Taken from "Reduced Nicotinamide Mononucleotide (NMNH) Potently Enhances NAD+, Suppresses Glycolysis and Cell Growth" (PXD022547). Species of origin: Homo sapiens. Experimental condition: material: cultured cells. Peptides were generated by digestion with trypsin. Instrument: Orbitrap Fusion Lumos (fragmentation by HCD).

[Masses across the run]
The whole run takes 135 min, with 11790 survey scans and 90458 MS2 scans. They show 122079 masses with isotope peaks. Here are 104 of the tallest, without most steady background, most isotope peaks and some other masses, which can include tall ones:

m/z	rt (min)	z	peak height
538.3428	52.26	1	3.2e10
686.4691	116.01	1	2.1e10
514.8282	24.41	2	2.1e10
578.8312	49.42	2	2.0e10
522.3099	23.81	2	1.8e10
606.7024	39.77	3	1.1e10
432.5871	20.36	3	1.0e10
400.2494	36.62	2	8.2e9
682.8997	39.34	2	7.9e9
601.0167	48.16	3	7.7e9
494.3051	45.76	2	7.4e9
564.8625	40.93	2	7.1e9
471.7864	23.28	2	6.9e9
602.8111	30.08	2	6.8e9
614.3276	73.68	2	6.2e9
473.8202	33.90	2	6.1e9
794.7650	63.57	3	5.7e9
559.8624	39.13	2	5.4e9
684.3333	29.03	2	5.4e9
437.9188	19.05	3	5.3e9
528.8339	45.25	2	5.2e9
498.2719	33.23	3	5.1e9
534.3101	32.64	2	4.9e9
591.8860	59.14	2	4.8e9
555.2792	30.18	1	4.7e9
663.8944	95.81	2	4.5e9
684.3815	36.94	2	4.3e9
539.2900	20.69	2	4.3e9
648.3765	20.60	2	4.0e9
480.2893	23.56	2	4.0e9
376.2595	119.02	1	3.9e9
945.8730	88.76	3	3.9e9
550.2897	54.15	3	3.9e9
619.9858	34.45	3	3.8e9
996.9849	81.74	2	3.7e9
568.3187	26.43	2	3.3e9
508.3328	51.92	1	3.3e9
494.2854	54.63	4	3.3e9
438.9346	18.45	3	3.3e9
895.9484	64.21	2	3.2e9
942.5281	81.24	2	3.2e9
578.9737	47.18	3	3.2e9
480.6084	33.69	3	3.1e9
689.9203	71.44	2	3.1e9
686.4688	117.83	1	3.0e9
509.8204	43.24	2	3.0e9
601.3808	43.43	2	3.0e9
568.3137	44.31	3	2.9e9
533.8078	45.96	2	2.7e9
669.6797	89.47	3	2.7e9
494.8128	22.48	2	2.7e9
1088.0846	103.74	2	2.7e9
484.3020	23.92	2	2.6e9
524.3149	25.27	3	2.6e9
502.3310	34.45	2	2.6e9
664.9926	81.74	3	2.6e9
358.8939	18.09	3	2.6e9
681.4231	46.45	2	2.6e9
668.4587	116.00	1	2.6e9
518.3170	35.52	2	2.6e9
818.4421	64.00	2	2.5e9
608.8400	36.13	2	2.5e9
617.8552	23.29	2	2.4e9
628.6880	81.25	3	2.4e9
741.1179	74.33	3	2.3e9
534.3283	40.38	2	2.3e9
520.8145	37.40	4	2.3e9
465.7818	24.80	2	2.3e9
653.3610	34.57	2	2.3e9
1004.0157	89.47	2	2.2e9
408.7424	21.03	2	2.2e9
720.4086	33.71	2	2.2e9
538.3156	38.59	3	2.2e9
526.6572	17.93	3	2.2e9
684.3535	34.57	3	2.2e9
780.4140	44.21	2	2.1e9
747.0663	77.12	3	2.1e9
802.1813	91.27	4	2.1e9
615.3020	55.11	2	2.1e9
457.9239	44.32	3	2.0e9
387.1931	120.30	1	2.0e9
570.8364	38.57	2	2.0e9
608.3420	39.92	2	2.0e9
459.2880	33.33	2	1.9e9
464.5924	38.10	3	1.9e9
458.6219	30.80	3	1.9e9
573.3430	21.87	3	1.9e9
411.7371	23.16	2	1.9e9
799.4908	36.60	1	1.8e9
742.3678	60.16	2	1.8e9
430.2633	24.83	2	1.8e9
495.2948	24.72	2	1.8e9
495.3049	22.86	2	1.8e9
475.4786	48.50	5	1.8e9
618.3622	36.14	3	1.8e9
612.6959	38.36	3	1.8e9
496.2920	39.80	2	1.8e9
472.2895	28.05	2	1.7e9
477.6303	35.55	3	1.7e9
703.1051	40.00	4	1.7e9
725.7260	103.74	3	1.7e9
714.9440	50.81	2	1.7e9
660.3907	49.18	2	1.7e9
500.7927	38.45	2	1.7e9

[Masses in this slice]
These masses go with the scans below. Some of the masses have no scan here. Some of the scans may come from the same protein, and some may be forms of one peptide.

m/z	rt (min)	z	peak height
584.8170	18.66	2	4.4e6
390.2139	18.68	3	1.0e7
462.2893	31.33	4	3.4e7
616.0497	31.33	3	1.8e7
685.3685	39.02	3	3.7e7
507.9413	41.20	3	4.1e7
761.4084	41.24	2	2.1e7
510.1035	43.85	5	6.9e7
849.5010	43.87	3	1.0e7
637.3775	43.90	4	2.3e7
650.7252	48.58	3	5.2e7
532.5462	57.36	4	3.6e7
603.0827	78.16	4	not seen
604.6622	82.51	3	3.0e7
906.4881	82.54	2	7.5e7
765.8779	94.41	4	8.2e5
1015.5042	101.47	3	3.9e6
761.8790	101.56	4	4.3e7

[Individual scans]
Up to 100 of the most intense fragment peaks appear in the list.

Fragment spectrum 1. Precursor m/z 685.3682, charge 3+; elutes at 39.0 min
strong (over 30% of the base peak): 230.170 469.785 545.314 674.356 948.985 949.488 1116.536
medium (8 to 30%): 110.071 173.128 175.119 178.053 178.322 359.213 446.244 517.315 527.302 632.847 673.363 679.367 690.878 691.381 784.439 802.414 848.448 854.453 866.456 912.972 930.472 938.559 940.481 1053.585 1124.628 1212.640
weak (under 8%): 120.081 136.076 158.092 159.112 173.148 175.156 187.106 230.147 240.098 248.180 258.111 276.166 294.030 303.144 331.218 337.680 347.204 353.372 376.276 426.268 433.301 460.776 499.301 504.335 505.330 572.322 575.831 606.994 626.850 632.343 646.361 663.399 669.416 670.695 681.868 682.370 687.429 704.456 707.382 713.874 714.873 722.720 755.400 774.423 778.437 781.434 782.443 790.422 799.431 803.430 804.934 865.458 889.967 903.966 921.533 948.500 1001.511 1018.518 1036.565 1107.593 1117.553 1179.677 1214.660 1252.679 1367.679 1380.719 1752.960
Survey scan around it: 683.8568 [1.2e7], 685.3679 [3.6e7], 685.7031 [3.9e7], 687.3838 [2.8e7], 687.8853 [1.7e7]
Match: [TMT6plex]-ESVEQQADSFK[TMT6plex]ATR
Confidence: 99%
Source protein: Dynamin-like GTPase OPA1, mitochondrial (OPA1, O60313)
Matched peaks:
120.081 imm. F
158.092 y1-NH3
159.112 int. SV-CO
175.119 y1
187.106 int. SV
230.170 tag ion
240.098 int. EQ-H2O
258.111 int. EQ
276.166 y2
331.218 a1
347.204 y3
359.213 b1
426.268 y5^2+
446.244 b2
460.776 y6-H2O^2+
469.785 y6^2+
505.330 int. FK[TMT6plex]
517.315 a3
527.302 y7^2+
545.314 b3
626.850 y9^2+
646.361 a4
663.399 int. SFK[TMT6plex]A
674.356 b4
679.367 precursor-H2O^3+
681.868 y10-H2O^2+
682.370 y10-NH3^2+
687.429 y4-NH3
690.878 y10^2+
691.381 y10^2+ isotope
704.456 y4
755.400 y11^2+
774.423 a5
802.414 b5
804.934 y12^2+
848.448 y13^2+
854.453 b11^2+
889.967 b12^2+
921.533 y6-NH3
930.472 b6
938.559 y6
940.481 b13^2+
1001.511 b7
1036.565 y7-NH3
1053.585 y7
1107.593 y8-NH3
1116.536 b8
1124.628 y8
1252.679 y9

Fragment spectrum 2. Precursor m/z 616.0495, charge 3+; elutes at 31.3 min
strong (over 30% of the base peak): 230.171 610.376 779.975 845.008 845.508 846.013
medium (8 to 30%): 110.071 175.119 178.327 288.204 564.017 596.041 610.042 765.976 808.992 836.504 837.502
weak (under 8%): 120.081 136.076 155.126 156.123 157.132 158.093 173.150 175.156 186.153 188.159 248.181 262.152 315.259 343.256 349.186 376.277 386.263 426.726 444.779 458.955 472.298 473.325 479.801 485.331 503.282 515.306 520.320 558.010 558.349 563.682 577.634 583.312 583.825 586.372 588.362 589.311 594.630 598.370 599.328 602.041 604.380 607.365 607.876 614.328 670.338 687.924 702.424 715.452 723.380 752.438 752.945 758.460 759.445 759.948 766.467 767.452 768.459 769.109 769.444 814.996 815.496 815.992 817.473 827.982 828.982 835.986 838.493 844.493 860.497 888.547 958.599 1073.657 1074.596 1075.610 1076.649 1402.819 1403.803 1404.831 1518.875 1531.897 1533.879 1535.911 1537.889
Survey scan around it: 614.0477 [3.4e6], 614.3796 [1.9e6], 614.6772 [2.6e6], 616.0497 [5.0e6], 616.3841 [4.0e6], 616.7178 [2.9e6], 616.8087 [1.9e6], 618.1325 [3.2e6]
Match: [TMT6plex]-LEK[TMT6plex]ENK[TMT6plex]ELR
Confidence: 98%
Source protein: Dynamin-like GTPase OPA1, mitochondrial (OPA1, O60313)
Matched peaks:
158.093 y1-NH3
175.119 y1
230.171 tag ion
288.204 y2
315.259 a1
343.256 b1
444.779 y5^2+
458.955 y7^3+
472.298 b2
479.801 b4^2+
610.042 precursor-H2O^3+
610.376 precursor-NH3^3+
687.924 y7^2+
715.452 b6^2+
779.975 b7^2+
888.547 y5
958.599 b4

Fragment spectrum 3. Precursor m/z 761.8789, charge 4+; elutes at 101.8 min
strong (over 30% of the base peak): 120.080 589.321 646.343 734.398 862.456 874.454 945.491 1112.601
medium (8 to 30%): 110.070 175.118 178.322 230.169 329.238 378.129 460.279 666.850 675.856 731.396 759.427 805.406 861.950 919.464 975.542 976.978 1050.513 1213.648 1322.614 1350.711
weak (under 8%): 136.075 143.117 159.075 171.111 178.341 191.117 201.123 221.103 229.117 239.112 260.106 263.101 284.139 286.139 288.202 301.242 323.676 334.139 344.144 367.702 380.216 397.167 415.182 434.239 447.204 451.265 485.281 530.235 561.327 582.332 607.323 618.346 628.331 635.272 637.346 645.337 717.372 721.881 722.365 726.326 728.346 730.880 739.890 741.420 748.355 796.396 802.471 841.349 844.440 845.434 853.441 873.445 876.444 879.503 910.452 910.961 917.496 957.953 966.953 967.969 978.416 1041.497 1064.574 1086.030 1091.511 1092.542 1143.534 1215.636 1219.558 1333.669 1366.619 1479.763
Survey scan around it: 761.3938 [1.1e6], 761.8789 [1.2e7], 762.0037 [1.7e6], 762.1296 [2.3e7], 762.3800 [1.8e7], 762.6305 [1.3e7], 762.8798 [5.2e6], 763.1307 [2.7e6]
Match: [TMT6plex]-VMEGLDAFDDLMQHTHIQPWYLR
Confidence: 99%
Source protein: Prostaglandin E synthase 2 (PTGES2, Q9H7Z7)
Matched peaks:
110.070 imm. H
120.080 imm. F
136.075 imm. Y
143.117 int. GL-CO
171.111 int. GL
175.118 y1
201.123 int. LD-CO
221.103 int. HT-H2O
229.117 int. LD
230.169 tag ion
239.112 int. HT
260.106 int. MQ
263.101 int. FD
284.139 int. PW
286.139 int. GLD
288.202 y2
301.242 a1
329.238 b1
334.139 int. DAF
344.144 int. DDL
367.702 y5^2+
378.129 int. FDD
397.167 int. MQH
415.182 int. EGLD
434.239 y3-NH3
447.204 int. PWY
451.265 y3
460.279 b2
561.327 a3
589.321 b3
607.323 y9^2+
618.346 a4
628.331 b4-H2O
637.346 y4
646.343 b4
666.850 y10-H2O^2+
675.856 y10^2+
717.372 y5-NH3
728.346 b17^3+
730.880 y11-H2O^2+
734.398 y5
739.890 y11^2+
741.420 b5-H2O
759.427 b5
796.396 y12-H2O^2+
805.406 y12^2+
845.434 y6-NH3
853.441 y13-NH3^2+
861.950 y13^2+
862.456 y6
874.454 b6
910.452 y14-H2O^2+
910.961 y14-H2O^2+ isotope
917.496 a7
919.464 y14^2+
945.491 b7
957.953 b15-H2O^2+
966.953 b15^2+
967.969 y15-H2O^2+
975.542 y7
976.978 y15^2+
1041.497 y16-H2O^2+
1050.513 y16^2+
1086.030 y17^2+
1112.601 y8
1143.534 y18^2+
1213.648 y9
1322.614 b10
1333.669 y10-NH3
1350.711 y10

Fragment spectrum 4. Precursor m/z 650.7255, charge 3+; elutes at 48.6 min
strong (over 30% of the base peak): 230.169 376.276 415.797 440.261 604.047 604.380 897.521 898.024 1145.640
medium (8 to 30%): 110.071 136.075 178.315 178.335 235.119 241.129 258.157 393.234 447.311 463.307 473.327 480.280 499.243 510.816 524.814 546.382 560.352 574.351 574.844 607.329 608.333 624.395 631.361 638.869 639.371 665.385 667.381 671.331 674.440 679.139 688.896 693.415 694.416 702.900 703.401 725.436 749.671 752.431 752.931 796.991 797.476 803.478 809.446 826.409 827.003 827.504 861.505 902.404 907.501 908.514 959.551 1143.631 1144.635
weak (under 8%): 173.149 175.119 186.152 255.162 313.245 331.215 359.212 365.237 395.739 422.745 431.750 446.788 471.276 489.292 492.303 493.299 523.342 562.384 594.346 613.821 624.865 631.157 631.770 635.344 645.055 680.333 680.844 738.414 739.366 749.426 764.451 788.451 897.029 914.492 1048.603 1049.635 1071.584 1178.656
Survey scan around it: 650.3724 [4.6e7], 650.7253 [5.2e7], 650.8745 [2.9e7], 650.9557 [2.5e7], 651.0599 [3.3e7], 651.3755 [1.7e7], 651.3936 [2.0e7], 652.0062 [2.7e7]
Match: [TMT6plex]-EGK[TMT6plex]FGAVEGAVAK[TMT6plex]
Confidence: 99%
Source protein: Prostaglandin E synthase 2 (PTGES2, Q9H7Z7)
Matched peaks:
230.169 tag ion
331.215 a1
359.212 b1
376.276 y1
393.234 y6-H2O^2+
447.311 y2
489.292 b5^2+
524.814 b6^2+
546.382 y3
574.351 b7^2+
638.869 b8^2+
639.371 b8^2+ isotope
645.055 precursor-NH3^3+
667.381 b9^2+
674.440 y5
702.900 b10^2+
703.401 b10^2+ isotope
752.431 b11^2+
752.931 b11^2+ isotope
803.478 y6
1048.603 b6

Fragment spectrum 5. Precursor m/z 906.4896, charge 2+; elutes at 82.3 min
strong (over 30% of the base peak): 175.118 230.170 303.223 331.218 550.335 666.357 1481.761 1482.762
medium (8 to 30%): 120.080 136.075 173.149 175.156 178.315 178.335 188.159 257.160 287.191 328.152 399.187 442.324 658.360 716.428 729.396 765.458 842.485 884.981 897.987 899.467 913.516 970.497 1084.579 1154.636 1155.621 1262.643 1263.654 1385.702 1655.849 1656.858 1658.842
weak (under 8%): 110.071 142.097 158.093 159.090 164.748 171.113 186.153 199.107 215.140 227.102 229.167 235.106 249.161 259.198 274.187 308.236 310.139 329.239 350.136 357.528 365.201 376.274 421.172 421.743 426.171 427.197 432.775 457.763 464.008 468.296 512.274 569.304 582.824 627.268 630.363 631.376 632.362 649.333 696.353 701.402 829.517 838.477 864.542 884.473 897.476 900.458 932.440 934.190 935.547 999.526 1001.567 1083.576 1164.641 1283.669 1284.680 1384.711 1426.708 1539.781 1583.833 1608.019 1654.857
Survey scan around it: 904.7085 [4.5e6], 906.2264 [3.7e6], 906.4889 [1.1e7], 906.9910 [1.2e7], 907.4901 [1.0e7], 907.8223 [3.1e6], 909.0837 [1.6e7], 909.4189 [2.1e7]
Match: [TMT6plex]-TPTEALASFDYIVR
Confidence: 99%
Source protein: Prostaglandin E synthase 2 (PTGES2, Q9H7Z7)
Matched peaks:
120.080 imm. F
136.075 imm. Y
158.093 y1-NH3
171.113 int. PT-CO
175.118 y1
199.107 int. PT
230.170 tag ion
235.106 int. SF
257.160 y2-NH3
274.187 y2
303.223 a1
310.139 int. PTE-H2O
328.152 int. PTE
331.218 b1
350.136 int. SFD
399.187 int. PTEA
421.172 int. ASFD
512.274 int. PTEAL
550.335 y4
569.304 y10-NH3^2+
630.363 a4
658.360 b4
701.402 a5
729.396 b5
842.485 b6
897.476 precursor-H2O^2+
897.987 precursor-NH3^2+
899.467 y7
913.516 b7
970.497 y8
1083.576 y9
1262.643 b10
1283.669 y11
1284.680 y11 isotope
1384.711 y12
1481.761 y13

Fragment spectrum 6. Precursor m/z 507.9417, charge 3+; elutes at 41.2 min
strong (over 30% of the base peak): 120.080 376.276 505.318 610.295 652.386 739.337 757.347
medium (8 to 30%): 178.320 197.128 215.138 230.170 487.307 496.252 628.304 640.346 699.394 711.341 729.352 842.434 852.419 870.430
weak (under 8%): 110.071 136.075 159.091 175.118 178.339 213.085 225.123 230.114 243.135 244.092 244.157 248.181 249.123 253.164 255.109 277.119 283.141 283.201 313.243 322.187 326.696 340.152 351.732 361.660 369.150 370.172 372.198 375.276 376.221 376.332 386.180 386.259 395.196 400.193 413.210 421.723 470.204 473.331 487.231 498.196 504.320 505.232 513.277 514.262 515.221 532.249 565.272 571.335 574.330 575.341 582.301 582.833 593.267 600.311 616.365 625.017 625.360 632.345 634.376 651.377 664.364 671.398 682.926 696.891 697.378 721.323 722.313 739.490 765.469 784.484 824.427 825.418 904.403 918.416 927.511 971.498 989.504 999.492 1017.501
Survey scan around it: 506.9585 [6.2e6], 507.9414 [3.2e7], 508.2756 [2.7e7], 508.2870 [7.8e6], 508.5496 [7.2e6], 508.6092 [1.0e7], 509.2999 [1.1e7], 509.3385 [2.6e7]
Match: ELDRNELFEK[TMT6plex]
Confidence: 99%
Source protein: Dynamin-like GTPase OPA1, mitochondrial (OPA1, O60313)
Matched peaks:
120.080 imm. F
215.138 a2
225.123 b2-H2O
230.170 tag ion
243.135 b2
244.092 int. NE
244.157 y2-H2O^2+
249.123 b4-NH3^2+
253.164 y2^2+
277.119 int. FE
326.696 y3^2+
340.152 b3-H2O
370.172 b6-H2O^2+
376.276 y1
386.180 int. DRN
400.193 int. RNE
487.307 y2-H2O
496.252 b4-H2O
505.318 y2
513.277 int. RNEL
514.262 b4
515.221 int. DRNE
582.833 y7^2+
600.311 a5
610.295 b5-H2O
628.304 b5
634.376 y3-H2O
640.346 y8^2+
652.386 y3
696.891 y9^2+
729.352 a6
739.337 b6-H2O
757.347 b6
765.469 y4
842.434 a7
852.419 b7-H2O
870.430 b7
989.504 a8
999.492 b8-H2O
1017.501 b8

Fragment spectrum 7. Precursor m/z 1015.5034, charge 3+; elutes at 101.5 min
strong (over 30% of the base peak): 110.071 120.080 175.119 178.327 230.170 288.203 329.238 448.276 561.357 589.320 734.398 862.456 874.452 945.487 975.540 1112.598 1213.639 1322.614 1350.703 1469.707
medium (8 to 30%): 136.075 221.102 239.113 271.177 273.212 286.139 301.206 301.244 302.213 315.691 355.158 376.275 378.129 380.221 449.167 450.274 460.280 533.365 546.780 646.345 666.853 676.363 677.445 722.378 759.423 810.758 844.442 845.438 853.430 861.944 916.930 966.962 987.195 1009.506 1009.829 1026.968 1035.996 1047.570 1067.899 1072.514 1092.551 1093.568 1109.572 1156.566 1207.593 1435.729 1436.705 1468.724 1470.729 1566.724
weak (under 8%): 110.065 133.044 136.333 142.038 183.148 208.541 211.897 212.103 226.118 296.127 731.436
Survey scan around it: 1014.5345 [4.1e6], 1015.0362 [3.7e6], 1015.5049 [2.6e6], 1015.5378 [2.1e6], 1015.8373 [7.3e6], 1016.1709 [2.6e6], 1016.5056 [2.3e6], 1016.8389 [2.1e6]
Same neutral mass as scan 3, in a different charge state and at about the same time. The peaks in common include scan 3's y2, y5, y6, y7, y8, y9, y10 and y13^2+.
Match: [TMT6plex]-VMEGLDAFDDLMQHTHIQPWYLR
Confidence: 99%
Source protein: Prostaglandin E synthase 2 (PTGES2, Q9H7Z7)
Matched peaks:
110.071 imm. H
120.080 imm. F
136.075 imm. Y
175.119 y1
221.102 int. HT-H2O
226.118 int. QP
230.170 tag ion
239.113 int. HT
271.177 y2-NH3
286.139 int. GLD
288.203 y2
301.244 a1
329.238 b1
378.129 int. FDD
449.167 int. DAFD
460.280 b2
589.320 b3
646.345 b4
666.853 y10-H2O^2+
731.436 a5
734.398 y5
759.423 b5
845.438 y6-NH3
853.430 y13-NH3^2+
861.944 y13^2+
862.456 y6
874.452 b6
945.487 b7
966.962 b15^2+
975.540 y7
1009.506 precursor-H2O^3+
1009.829 precursor-NH3^3+
1026.968 b16-NH3^2+
1092.551 b8
1112.598 y8
1207.593 b9
1213.639 y9
1322.614 b10
1350.703 y10
1566.724 b12

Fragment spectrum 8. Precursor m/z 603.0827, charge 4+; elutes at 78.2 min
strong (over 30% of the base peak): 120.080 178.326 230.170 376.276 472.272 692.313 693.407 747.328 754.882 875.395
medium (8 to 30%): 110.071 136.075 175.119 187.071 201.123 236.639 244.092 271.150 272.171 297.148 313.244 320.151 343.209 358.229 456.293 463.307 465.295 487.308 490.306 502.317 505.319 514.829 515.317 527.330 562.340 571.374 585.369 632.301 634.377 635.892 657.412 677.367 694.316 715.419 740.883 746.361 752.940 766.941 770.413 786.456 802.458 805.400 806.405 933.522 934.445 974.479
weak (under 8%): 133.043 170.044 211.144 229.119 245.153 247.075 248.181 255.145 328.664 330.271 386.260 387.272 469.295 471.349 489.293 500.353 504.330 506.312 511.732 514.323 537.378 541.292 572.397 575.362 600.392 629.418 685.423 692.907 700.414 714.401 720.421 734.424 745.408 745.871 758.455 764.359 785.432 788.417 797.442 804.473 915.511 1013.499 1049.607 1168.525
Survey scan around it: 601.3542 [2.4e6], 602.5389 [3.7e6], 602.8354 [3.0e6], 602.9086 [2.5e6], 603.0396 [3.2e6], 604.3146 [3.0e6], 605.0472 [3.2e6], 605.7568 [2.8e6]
Match: [TMT6plex]-NVK[TMT6plex]EVLEDFAEDGEK[TMT6plex]
Confidence: 99%
Source protein: Dynamin-like GTPase OPA1, mitochondrial (OPA1, O60313)
Matched peaks:
120.080 imm. F
230.170 tag ion
376.276 y1
456.293 b4-H2O^2+
465.295 b4^2+
487.308 y2-H2O
505.319 y2
506.312 b5-NH3^2+
514.829 b5^2+
562.340 y3
571.374 b6^2+
635.892 b7^2+
677.367 y4
693.407 b8^2+
766.941 b9^2+
802.458 b10^2+
805.400 y12^2+
806.405 y5

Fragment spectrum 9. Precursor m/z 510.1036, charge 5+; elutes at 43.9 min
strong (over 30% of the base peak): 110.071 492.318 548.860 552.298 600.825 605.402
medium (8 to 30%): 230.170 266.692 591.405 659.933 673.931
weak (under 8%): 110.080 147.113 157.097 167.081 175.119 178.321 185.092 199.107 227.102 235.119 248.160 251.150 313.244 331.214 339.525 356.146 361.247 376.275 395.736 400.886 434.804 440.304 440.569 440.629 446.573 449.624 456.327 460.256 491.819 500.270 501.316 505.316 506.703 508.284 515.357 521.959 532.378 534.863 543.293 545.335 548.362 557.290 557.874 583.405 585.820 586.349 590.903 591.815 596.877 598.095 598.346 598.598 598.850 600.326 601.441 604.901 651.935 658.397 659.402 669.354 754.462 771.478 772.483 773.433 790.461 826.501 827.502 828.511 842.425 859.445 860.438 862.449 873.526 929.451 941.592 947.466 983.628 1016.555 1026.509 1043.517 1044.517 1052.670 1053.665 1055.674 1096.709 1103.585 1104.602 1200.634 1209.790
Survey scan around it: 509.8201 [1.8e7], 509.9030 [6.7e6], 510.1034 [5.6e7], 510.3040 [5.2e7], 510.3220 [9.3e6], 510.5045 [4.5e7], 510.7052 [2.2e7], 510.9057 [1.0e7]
Match: [TMT6plex]-PLAK[TMT6plex]DLLHPSPEEEK[TMT6plex]R
Confidence: 99%
Source protein: Small ribosomal subunit protein eS27 (RPS27, P42677)
Matched peaks:
110.071 imm. H
157.097 int. PS-CO
167.081 int. PS-H2O
175.119 y1
185.092 int. PS
199.107 int. PE-CO
227.102 int. PE
230.170 tag ion
235.119 int. HP
251.150 int. LH
266.692 y2^2+
331.214 y3^2+
339.525 y6^3+
356.146 int. PEE
395.736 y4^2+
400.886 y8^3+
434.804 b4^2+
440.304 b2
446.573 y9^3+
449.624 b8^3+
460.256 y5^2+
492.318 b5^2+
500.270 y6-NH3^2+
506.703 precursor-NH3^5+
521.959 y11^3+
532.378 y2
543.293 y7-H2O^2+
548.860 b6^2+
552.298 y7^2+
586.349 b12^3+
591.815 y8-H2O^2+
600.825 y8^2+
605.402 b7^2+
669.354 y9^2+
673.931 b8^2+
773.433 y4-NH3
790.461 y4
983.628 b5
1016.555 y6
1096.709 b6
1103.585 y7
1200.634 y8
1209.790 b7

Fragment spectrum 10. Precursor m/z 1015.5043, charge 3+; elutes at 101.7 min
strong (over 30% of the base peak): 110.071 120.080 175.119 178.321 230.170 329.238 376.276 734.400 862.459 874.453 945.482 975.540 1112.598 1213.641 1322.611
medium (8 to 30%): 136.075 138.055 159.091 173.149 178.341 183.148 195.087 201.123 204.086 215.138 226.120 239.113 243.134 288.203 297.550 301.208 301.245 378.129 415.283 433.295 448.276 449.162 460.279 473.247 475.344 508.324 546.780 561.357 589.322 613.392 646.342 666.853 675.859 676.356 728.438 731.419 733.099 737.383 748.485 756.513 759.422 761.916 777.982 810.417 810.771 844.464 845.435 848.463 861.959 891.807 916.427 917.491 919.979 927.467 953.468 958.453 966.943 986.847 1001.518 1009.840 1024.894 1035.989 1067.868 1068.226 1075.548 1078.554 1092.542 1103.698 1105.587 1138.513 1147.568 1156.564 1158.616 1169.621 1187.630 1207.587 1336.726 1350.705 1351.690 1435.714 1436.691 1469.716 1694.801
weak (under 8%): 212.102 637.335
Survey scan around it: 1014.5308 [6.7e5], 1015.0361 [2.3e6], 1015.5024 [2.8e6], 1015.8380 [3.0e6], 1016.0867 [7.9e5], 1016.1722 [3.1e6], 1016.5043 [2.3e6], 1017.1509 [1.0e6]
The same precursor as scan 7 and at about the same time. Shared peaks include scan 7's y2, y5, y6, y7, y8, y9, y10 and y13^2+.
Match: [TMT6plex]-VMEGLDAFDDLMQHTHIQPWYLR
Confidence: 99%
Source protein: Prostaglandin E synthase 2 (PTGES2, Q9H7Z7)
Matched peaks:
110.071 imm. H
120.080 imm. F
136.075 imm. Y
159.091 imm. W
175.119 y1
226.120 int. QP
230.170 tag ion
239.113 int. HT
288.203 y2
301.245 a1
329.238 b1
378.129 int. FDD
460.279 b2
589.322 b3
637.335 y4
646.342 b4
666.853 y10-H2O^2+
675.859 y10^2+
676.356 y10^2+ isotope
734.400 y5
759.422 b5
845.435 y6-NH3
861.959 y13^2+
862.459 y6
874.453 b6
916.427 b14^2+
917.491 a7
927.467 b7-H2O
945.482 b7
958.453 b15-NH3^2+
966.943 b15^2+
975.540 y7
1009.840 precursor-NH3^3+
1092.542 b8
1112.598 y8
1207.587 b9
1213.641 y9
1322.611 b10
1350.705 y10
1435.714 b11
1694.801 b13

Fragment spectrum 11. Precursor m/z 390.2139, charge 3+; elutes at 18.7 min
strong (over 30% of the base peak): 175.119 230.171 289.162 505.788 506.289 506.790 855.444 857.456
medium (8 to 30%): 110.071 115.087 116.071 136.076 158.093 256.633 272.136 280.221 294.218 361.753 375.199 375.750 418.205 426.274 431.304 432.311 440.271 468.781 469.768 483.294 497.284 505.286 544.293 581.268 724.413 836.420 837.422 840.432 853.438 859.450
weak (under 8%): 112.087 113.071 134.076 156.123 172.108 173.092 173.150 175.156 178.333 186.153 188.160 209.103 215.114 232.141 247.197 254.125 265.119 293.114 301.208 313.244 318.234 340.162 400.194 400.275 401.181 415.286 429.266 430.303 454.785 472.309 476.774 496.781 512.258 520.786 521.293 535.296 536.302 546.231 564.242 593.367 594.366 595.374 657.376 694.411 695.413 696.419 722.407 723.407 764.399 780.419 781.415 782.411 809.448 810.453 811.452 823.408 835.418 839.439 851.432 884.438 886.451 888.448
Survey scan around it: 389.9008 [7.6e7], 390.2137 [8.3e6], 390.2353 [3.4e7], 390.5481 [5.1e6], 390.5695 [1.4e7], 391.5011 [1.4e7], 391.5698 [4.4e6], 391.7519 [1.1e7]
Match: [TMT6plex]-AQDLHAER
Confidence: 90%
Source protein: Prostaglandin E synthase 2 (PTGES2, Q9H7Z7)
Matched peaks:
110.071 imm. H
112.087 imm. R-NH3
158.093 y1-NH3
175.119 y1
230.171 tag ion
256.633 y4^2+
301.208 b1
375.199 y3
429.266 b2
512.258 y4
544.293 b3
657.376 b4

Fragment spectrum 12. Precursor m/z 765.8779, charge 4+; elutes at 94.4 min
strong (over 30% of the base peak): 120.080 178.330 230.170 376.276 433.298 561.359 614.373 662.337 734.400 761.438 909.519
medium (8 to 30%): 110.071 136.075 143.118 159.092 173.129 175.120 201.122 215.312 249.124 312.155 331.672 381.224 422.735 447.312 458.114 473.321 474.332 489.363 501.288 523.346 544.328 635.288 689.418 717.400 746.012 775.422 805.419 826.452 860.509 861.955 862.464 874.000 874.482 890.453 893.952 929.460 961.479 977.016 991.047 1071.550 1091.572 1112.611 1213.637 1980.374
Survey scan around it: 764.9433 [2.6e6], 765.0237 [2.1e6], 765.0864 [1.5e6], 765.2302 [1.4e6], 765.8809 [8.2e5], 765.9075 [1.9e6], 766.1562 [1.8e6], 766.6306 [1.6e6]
Compared with scan 10, this peptide measures about 15.99 Da heavier. Shared peaks include scan 10's y1, y5, y6, y8, y9 and y13^2+. Shifted by that mass: that scan's b4 to 662.337, b5 to 775.422, b6 to 890.453, b7 to 961.479.
Match: [TMT6plex]-VM[Oxidation]EGLDAFDDLMQHTHIQPWYLR
Confidence: 99%
Source protein: Prostaglandin E synthase 2 (PTGES2, Q9H7Z7)
Matched peaks:
110.071 imm. H
120.080 imm. F
136.075 imm. Y
159.092 imm. W
175.120 y1
230.170 tag ion
662.337 b4
734.400 y5
775.422 b5
805.419 y12^2+
826.452 b6-CH4SO
861.955 y13^2+
862.464 y6
890.453 b6
961.479 b7
1112.611 y8
1213.637 y9

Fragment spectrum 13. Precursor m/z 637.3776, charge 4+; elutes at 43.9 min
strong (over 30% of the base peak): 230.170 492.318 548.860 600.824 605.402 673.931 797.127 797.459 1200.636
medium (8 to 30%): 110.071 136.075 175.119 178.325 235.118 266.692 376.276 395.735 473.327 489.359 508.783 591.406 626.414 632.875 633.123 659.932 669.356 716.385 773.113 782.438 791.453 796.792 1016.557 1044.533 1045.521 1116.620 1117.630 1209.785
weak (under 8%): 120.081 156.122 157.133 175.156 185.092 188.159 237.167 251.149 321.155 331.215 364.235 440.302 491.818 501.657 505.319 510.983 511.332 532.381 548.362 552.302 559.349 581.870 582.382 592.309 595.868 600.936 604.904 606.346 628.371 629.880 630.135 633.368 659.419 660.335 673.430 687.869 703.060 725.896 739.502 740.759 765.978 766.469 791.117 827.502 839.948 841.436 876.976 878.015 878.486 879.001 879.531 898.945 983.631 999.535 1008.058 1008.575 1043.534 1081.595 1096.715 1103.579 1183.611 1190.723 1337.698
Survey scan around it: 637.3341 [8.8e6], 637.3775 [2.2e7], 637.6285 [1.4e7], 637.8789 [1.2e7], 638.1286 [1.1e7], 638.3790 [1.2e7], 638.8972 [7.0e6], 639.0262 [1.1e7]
Same neutral mass as scan 9, in a different charge state and at about the same time. The peaks in common include that scan's y3^2+, y4^2+, y6, y7, y7^2+, y8, y8^2+ and y9^2+.
Match: [TMT6plex]-PLAK[TMT6plex]DLLHPSPEEEK[TMT6plex]R
Confidence: 99%
Source protein: Small ribosomal subunit protein eS27 (RPS27, P42677)
Matched peaks:
110.071 imm. H
175.119 y1
185.092 int. PS
230.170 tag ion
235.118 int. HP
251.149 int. LH
266.692 y2^2+
331.215 y3^2+
364.235 int. LLH
395.735 y4^2+
440.302 b2
492.318 b5^2+
508.783 y6^2+
510.983 b10^3+
532.381 y2
548.860 b6^2+
552.302 y7^2+
592.309 y8-NH3^2+
600.824 y8^2+
605.402 b7^2+
632.875 precursor-H2O^4+
633.123 precursor-NH3^4+
669.356 y9^2+
673.931 b8^2+
703.060 y14^3+
725.896 y10^2+
740.759 y15^3+
765.978 b10^2+
782.438 y11^2+
791.453 b15^3+
839.948 y12^2+
983.631 b5
999.535 y6-NH3
1008.058 b14^2+
1016.557 y6
1096.715 b6
1103.579 y7
1183.611 y8-NH3
1200.636 y8
1209.785 b7
1337.698 y9

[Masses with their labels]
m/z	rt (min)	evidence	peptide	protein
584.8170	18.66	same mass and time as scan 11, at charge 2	[TMT6plex]-AQDLHAER	PTGES2
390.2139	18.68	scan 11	[TMT6plex]-AQDLHAER	PTGES2
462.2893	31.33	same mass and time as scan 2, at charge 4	[TMT6plex]-LEK[TMT6plex]ENK[TMT6plex]ELR	OPA1
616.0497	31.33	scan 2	[TMT6plex]-LEK[TMT6plex]ENK[TMT6plex]ELR	OPA1
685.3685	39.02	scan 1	[TMT6plex]-ESVEQQADSFK[TMT6plex]ATR	OPA1
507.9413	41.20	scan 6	ELDRNELFEK[TMT6plex]	OPA1
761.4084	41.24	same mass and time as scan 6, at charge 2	ELDRNELFEK[TMT6plex]	OPA1
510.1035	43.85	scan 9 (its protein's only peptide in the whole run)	[TMT6plex]-PLAK[TMT6plex]DLLHPSPEEEK[TMT6plex]R	RPS27 (rests on one peptide)
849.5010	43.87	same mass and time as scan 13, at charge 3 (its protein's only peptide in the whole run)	[TMT6plex]-PLAK[TMT6plex]DLLHPSPEEEK[TMT6plex]R	RPS27 (rests on one peptide)
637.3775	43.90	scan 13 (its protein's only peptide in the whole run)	[TMT6plex]-PLAK[TMT6plex]DLLHPSPEEEK[TMT6plex]R	RPS27 (rests on one peptide)
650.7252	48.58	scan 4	[TMT6plex]-EGK[TMT6plex]FGAVEGAVAK[TMT6plex]	PTGES2
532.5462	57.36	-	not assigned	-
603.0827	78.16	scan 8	[TMT6plex]-NVK[TMT6plex]EVLEDFAEDGEK[TMT6plex]	OPA1
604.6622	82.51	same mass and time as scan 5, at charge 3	[TMT6plex]-TPTEALASFDYIVR	PTGES2
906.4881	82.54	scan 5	[TMT6plex]-TPTEALASFDYIVR	PTGES2
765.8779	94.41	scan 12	[TMT6plex]-VM[Oxidation]EGLDAFDDLMQHTHIQPWYLR	PTGES2
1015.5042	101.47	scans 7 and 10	[TMT6plex]-VMEGLDAFDDLMQHTHIQPWYLR	PTGES2
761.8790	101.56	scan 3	[TMT6plex]-VMEGLDAFDDLMQHTHIQPWYLR	PTGES2

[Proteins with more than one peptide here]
- Scans 1, 2, 6 and 8: 4 peptides of Dynamin-like GTPase OPA1, mitochondrial (OPA1, O60313). These scans cover residues 236-244, 558-571, 587-596 and 909-923 of its 960 residues.
- Scans 3, 4, 5, 7, 10, 11 and 12: 4 peptides of Prostaglandin E synthase 2 (PTGES2, Q9H7Z7). These scans cover residues 82-89, 253-279 and 343-365 of its 377 residues.